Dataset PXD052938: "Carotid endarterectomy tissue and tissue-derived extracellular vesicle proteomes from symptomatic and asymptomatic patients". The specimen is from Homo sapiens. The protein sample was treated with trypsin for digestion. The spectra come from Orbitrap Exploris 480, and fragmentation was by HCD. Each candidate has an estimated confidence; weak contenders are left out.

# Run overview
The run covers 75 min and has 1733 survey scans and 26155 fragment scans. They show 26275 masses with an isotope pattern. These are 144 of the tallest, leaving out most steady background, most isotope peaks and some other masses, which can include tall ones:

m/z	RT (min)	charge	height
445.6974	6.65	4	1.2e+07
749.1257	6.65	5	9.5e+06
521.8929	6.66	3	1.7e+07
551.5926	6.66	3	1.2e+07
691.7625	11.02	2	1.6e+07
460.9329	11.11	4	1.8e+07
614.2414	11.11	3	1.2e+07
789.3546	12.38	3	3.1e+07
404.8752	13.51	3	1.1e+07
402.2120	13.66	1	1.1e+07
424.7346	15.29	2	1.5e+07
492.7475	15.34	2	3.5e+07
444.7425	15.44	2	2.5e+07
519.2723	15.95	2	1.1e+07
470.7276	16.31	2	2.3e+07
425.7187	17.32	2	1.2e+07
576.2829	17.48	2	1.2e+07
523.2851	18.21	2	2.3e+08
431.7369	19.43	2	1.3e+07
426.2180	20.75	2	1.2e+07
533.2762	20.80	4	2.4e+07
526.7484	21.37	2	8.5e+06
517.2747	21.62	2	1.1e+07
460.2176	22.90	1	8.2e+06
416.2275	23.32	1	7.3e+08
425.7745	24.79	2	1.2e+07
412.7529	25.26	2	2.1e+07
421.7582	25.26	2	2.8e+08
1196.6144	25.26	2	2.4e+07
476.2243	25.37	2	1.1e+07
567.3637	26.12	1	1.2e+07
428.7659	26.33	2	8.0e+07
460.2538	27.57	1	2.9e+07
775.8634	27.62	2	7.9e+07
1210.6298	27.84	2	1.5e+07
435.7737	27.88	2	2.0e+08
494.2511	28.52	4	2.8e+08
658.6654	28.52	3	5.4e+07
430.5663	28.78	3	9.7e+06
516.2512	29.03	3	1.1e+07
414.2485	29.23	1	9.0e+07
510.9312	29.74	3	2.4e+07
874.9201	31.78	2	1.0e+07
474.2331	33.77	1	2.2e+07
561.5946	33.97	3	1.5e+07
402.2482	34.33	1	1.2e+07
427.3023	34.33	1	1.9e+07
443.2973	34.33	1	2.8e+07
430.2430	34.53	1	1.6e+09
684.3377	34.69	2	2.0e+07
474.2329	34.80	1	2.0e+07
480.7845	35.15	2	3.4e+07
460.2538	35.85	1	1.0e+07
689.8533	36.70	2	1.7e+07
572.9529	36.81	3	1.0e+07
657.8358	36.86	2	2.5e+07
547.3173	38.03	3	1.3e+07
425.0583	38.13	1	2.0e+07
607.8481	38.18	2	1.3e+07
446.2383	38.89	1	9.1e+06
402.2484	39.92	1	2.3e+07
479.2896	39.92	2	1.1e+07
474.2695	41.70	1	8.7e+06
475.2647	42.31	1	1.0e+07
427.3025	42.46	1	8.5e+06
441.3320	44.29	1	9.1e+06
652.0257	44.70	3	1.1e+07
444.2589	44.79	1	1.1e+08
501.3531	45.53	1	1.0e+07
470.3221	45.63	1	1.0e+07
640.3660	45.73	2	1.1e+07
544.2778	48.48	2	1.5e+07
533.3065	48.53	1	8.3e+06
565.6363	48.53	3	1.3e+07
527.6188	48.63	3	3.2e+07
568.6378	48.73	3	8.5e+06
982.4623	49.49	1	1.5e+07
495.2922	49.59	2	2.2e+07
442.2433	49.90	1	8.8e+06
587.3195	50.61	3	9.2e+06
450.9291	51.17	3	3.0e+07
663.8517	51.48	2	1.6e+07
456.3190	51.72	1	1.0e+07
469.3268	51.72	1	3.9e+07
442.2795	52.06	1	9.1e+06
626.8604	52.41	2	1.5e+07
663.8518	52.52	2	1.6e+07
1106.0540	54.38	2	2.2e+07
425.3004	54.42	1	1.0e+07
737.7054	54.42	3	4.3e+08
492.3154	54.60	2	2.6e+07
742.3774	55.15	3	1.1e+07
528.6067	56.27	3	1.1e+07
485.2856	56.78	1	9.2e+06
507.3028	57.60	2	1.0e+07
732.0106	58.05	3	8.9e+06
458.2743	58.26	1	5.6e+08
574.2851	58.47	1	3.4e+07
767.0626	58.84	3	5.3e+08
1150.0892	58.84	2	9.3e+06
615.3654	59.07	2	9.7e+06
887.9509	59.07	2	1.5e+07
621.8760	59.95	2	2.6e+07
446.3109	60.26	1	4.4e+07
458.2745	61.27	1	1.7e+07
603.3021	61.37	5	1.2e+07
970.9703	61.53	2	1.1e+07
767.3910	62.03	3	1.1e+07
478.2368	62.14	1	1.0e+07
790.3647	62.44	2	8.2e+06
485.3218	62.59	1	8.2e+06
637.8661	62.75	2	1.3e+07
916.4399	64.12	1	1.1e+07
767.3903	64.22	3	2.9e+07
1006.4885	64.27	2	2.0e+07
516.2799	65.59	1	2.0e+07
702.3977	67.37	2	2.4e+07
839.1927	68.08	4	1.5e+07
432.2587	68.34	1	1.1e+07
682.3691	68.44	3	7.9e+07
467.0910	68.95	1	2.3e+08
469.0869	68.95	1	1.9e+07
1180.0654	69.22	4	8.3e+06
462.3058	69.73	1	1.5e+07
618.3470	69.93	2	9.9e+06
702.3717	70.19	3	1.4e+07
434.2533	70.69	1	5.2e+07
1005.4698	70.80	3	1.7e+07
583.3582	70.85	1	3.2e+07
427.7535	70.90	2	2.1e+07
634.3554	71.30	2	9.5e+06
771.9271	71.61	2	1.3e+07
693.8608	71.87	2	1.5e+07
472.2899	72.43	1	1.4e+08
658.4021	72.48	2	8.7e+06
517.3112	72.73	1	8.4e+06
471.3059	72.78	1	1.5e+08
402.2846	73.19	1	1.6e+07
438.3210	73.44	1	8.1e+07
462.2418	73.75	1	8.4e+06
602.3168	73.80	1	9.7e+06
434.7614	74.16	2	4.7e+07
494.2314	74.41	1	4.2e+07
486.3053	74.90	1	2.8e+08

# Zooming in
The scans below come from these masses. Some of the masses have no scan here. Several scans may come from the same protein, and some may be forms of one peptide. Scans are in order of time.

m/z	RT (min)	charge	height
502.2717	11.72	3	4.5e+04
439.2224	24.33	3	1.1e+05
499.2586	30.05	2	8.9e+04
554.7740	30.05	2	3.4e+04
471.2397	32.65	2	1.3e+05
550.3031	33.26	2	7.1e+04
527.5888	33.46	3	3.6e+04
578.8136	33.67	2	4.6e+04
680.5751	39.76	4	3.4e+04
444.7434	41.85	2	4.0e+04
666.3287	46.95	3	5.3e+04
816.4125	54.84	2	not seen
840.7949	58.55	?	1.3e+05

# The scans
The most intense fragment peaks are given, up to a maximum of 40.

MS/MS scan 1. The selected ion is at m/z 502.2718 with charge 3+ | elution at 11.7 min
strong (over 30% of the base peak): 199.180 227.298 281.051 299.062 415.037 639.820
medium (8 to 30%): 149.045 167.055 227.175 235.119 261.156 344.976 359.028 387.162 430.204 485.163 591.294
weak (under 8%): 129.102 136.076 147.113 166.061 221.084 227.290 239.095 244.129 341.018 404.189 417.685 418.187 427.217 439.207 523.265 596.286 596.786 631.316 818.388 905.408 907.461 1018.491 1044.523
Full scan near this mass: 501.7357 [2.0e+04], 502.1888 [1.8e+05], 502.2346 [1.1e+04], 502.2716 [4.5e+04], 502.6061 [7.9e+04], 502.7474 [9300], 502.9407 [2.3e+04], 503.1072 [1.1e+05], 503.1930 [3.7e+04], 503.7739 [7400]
ID: IIPHHNYNAAINK
Confidence in the match: 99%
From: Coagulation factor IX (F9, P00740)
Explained peaks: {"129.10": "y1-18", "136.08": "immonium Y", "147.11": "y1", "199.18": "a2", "227.18": "b2", "244.13": "y2-17", "261.16": "y2", "591.29": "y10^2+", "639.82": "y11^2+", "907.46": "y8", "1044.52": "y9"}

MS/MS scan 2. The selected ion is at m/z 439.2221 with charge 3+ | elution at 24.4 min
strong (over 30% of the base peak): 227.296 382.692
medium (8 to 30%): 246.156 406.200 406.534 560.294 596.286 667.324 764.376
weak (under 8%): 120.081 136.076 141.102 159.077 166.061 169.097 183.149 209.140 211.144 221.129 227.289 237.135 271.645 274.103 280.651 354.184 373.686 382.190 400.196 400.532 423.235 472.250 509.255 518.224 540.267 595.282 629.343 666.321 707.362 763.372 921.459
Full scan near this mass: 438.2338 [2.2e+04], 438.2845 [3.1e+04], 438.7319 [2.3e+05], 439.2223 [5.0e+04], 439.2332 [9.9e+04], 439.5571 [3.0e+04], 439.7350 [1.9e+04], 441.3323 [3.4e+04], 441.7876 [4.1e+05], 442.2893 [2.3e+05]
ID: VHSADVFHTFR
Confidence in the match: 99%
From: Prostacyclin synthase (PTGIS, Q16647)
Explained peaks: {"120.08": "immonium F", "209.14": "a2", "237.14": "b2", "271.65": "y4-18^2+", "280.65": "y4^2+", "354.18": "y5^2+", "406.20": "y10^3+", "406.53": "y10^3+ iso1", "423.24": "y3", "540.27": "y9^2+", "560.29": "y4", "707.36": "y5", "921.46": "y7"}

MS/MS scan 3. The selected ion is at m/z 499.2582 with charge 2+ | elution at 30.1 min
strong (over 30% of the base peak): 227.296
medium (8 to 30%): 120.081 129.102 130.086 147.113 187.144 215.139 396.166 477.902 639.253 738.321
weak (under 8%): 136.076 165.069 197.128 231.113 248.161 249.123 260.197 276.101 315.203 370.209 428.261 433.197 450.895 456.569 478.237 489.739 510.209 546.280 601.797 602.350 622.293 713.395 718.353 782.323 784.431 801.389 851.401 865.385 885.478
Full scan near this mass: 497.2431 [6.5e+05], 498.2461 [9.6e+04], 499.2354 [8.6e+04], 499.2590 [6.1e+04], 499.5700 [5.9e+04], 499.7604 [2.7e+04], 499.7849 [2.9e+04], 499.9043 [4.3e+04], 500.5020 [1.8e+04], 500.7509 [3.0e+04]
ID: [-17.0265]-QFHNEVLK
Confidence in the match: 99%
From: Golgi-associated plant pathogenesis-related protein 1 (GLIPR2, Q9H4G4)
Explained peaks: {"120.08": "immonium F", "129.10": "y1-18", "130.09": "y1-17", "147.11": "y1", "231.11": "a2", "260.20": "y2", "370.21": "y6^2+", "396.17": "b3", "510.21": "b4", "602.35": "y5", "639.25": "b5", "738.32": "b6", "851.40": "b7"}

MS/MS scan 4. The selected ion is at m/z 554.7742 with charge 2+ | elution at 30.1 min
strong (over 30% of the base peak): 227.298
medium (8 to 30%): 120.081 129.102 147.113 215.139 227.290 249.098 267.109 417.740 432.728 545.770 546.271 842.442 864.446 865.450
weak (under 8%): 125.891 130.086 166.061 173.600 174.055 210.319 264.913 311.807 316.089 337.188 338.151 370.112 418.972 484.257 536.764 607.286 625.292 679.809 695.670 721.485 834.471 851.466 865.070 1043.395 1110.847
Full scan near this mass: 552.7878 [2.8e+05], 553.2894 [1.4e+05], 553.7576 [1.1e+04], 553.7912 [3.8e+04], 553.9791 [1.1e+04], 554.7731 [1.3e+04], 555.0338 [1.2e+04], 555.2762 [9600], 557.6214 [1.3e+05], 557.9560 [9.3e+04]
ID: EHSSLAFW[+3.9949]K
Confidence in the match: 90%
From: Beta-2-glycoprotein 1 (APOH, P02749)
Explained peaks: {"120.08": "immonium F", "129.10": "y1-18", "130.09": "y1-17", "147.11": "y1", "249.10": "b2-18", "267.11": "b2", "337.19": "y2", "484.26": "y3", "545.77": "precursor-18^2+", "546.27": "precursor-18^2+ iso1", "607.29": "b6-18", "625.29": "b6", "842.44": "y7"}

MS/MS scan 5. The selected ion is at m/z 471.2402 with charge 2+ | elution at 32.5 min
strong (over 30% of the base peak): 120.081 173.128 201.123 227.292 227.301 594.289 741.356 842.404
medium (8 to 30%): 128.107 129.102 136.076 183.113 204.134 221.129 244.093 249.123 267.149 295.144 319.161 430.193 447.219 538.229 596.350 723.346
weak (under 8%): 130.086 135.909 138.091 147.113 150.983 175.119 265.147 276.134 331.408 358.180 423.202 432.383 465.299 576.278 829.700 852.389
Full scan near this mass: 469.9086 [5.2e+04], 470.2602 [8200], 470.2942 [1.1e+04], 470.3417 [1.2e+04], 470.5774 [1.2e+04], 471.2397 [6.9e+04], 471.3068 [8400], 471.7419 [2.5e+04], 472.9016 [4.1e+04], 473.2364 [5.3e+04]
ID: VTFFQN[+0.9840]GK
Confidence in the match: 99%
From: Low affinity immunoglobulin gamma Fc region receptor II-a (FCGR2A, P12318) (or a close relative)
Explained peaks: {"120.08": "immonium F", "129.10": "y1-18", "130.09": "y1-17", "147.11": "y1", "173.13": "a2", "183.11": "b2-18", "201.12": "b2", "204.13": "y2", "221.13": "internal TF-28", "244.09": "internal QN[+0.9840]", "249.12": "internal TF", "267.15": "internal FF-28", "276.13": "internal FQ", "295.14": "internal FF", "319.16": "y3", "423.20": "internal FFQ", "430.19": "y4-17", "447.22": "y4", "538.23": "internal FFQN[+0.9840]", "594.29": "y5", "741.36": "y6", "842.40": "y7"}

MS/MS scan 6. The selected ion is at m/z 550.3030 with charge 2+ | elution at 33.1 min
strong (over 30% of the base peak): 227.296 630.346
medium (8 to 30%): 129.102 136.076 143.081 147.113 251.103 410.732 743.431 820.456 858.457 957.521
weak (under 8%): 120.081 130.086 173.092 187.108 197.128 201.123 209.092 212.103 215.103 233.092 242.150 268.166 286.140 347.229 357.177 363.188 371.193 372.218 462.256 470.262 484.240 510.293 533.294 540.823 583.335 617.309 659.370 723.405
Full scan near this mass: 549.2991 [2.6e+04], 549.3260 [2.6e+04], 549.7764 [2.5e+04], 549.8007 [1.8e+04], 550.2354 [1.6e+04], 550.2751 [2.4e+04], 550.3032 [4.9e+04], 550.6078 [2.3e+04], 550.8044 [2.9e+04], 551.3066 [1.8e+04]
ID: AAVDLPAVSEK
Confidence in the match: 99%
From: Pyruvate kinase PKM (PKM, P14618)
Explained peaks: {"129.10": "y1-18", "130.09": "y1-17", "143.08": "b2", "147.11": "y1", "242.15": "b3", "268.17": "internal PAV", "286.14": "internal AVD", "357.18": "b4", "363.19": "y3", "372.22": "y7^2+", "462.26": "y4", "470.26": "b5", "484.24": "internal PAVSE", "533.29": "y5", "630.35": "y6", "743.43": "y7", "858.46": "y8", "957.52": "y9"}

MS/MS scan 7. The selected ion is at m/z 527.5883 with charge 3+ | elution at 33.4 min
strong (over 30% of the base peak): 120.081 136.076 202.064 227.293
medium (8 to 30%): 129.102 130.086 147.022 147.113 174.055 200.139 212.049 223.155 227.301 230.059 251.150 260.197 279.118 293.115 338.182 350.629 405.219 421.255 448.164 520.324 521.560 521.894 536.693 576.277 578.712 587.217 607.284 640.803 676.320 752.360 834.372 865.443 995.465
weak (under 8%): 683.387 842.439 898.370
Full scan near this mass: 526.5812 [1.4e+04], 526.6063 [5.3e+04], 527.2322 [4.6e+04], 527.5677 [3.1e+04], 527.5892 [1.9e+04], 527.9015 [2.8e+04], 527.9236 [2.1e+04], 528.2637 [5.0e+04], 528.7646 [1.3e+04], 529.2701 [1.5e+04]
ID: HIGLVYSGM[+15.9949]GPDYR
Confidence in the match: 90%
From: Proteasome subunit alpha type-2 (PSMA2, P25787)
Explained peaks: {"136.08": "immonium Y", "223.16": "a2", "251.15": "b2", "338.18": "y2", "405.22": "b8-18^2+", "421.26": "b4", "520.32": "b5", "607.28": "y5", "683.39": "b6", "834.37": "y8-64", "898.37": "y8"}

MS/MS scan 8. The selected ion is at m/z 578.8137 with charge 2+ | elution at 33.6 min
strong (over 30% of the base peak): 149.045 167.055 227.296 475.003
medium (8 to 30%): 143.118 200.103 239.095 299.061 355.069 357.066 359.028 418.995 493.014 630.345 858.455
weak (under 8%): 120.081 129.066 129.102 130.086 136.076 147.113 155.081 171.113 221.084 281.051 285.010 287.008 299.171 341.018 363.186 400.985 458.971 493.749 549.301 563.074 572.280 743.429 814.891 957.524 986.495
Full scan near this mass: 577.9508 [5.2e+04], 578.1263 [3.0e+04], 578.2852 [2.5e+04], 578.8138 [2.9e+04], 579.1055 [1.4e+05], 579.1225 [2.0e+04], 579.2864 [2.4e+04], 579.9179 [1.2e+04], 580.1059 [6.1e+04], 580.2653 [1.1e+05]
Against scan 6, this peptide measures about 57.02 Da heavier. Shared peaks include that scan's y1, y3, y6, y7, y8 and y9. Moved by the same mass: scan 6's b2 to 200.10 (b3 here), b3 to 299.17 (b4 here).
ID: GAAVDLPAVSEK
Confidence in the match: 90%
From: Pyruvate kinase PKM (PKM, P14618)
Explained peaks: {"129.07": "b2", "129.10": "y1-18", "130.09": "y1-17", "147.11": "y1", "200.10": "b3", "299.17": "b4", "363.19": "y3", "630.35": "y6", "743.43": "y7", "858.46": "y8", "957.52": "y9"}

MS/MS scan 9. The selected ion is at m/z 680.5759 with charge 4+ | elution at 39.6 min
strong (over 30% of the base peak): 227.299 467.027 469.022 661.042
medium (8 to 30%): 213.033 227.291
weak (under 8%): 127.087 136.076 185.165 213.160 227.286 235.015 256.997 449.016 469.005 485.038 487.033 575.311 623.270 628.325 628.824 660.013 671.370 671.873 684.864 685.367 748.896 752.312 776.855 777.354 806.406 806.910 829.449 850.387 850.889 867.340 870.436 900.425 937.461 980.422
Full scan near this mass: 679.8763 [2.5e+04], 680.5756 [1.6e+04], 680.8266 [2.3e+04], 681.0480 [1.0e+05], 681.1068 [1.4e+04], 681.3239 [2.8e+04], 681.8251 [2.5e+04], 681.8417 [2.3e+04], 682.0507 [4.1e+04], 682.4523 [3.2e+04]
ID: LRQLEEERNSLQDQLDEEM[+15.9949]EAK
Confidence in the match: 90%
From: Myosin-11 (MYH11, P35749)
Explained peaks: {"127.09": "b2-17^2+", "623.27": "y5", "628.33": "b10^2+", "628.82": "b10^2+ iso1", "684.86": "b11^2+", "748.90": "b12^2+", "752.31": "y6", "806.41": "b13^2+", "867.34": "y7", "870.44": "b14^2+", "980.42": "y8"}

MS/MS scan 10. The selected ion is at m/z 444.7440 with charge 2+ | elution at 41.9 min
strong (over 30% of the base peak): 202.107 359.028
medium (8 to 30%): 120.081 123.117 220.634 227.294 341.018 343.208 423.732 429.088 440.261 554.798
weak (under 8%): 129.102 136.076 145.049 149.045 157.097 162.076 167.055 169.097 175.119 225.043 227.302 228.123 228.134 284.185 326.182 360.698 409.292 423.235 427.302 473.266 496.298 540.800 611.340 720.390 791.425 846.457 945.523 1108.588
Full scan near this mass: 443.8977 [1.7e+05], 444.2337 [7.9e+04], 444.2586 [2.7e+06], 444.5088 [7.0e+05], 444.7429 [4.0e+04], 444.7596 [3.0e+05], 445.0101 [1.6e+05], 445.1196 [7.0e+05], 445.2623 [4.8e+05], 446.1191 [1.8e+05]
ID: PASHAHLR
Confidence in the match: 65%
From: Alpha-2-macroglobulin (A2M, P01023), if the peptide is right
Explained peaks: {"169.10": "b2", "175.12": "y1", "228.13": "a3", "360.70": "y6^2+", "496.30": "y4", "720.39": "y6", "791.43": "y7"}

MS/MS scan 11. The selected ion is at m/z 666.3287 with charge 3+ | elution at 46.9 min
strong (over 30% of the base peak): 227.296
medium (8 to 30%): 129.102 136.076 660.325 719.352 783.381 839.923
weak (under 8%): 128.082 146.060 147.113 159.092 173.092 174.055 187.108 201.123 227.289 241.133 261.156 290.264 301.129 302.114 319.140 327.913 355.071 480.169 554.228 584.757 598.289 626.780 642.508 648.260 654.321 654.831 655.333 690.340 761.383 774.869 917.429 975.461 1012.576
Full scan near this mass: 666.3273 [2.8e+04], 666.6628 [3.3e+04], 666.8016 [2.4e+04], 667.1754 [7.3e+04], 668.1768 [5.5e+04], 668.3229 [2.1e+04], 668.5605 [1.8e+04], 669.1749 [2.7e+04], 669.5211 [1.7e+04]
ID: QW[+3.9949]LQEIDRYASENVNK
Confidence in the match: 90%
From: Ras-related protein Rab-1A (RAB1A, P62820) (or a close relative)
Explained peaks: {"129.10": "y1-18", "136.08": "immonium Y", "147.11": "y1", "159.09": "immonium W", "261.16": "y2", "301.13": "b2-18", "302.11": "b2-17", "319.14": "b2", "598.29": "y10^2+", "654.32": "b10^2+", "654.83": "y11^2+", "655.33": "y11^2+ iso1", "660.33": "precursor-18^3+", "690.34": "y6", "719.35": "y12^2+", "761.38": "y7", "774.87": "y13-17^2+", "783.38": "y13^2+", "839.92": "y14^2+", "917.43": "b7"}

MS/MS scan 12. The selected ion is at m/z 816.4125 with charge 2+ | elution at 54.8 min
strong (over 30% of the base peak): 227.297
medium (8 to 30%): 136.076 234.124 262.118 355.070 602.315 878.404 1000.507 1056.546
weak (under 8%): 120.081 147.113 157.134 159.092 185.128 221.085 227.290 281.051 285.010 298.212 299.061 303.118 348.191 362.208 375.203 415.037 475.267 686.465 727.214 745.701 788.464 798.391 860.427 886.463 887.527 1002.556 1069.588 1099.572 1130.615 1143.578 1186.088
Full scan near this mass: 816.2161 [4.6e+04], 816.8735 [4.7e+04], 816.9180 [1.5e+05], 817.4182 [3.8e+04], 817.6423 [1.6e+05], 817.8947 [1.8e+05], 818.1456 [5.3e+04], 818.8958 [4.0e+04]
ID: NFINSPVAQADWAAK
Confidence in the match: 99%
From: Myosin-11 (MYH11, P35749)
Explained peaks: {"120.08": "immonium F", "147.11": "y1", "159.09": "immonium W", "234.12": "a2", "262.12": "b2", "375.20": "b3", "475.27": "y4", "860.43": "y8", "1056.55": "y10", "1143.58": "y11"}

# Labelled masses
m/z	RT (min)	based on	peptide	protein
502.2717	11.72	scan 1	IIPHHNYNAAINK	F9
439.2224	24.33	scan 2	VHSADVFHTFR	PTGIS
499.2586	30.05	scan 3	[-17.0265]-QFHNEVLK	GLIPR2
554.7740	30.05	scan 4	EHSSLAFW[+3.9949]K	APOH
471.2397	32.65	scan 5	VTFFQN[+0.9840]GK	FCGR2A (or a close relative)
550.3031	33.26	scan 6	AAVDLPAVSEK	PKM
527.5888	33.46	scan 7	HIGLVYSGM[+15.9949]GPDYR	PSMA2
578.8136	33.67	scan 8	GAAVDLPAVSEK	PKM
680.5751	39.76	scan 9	LRQLEEERNSLQDQLDEEM[+15.9949]EAK	MYH11
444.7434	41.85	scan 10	PASHAHLR (uncertain)	A2M, if the peptide is right
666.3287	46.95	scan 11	QW[+3.9949]LQEIDRYASENVNK	RAB1A (or a close relative)
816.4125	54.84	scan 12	NFINSPVAQADWAAK	MYH11
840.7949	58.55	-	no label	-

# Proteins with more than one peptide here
- Scans 6 and 8: 2 peptides of Pyruvate kinase PKM (PKM, P14618). These scans cover residues 213-224 of its 531 residues.
- Scans 9 and 12: 2 peptides of Myosin-11 (MYH11, P35749). These scans cover residues 19-33 and 1338-1359 of its 1972 residues.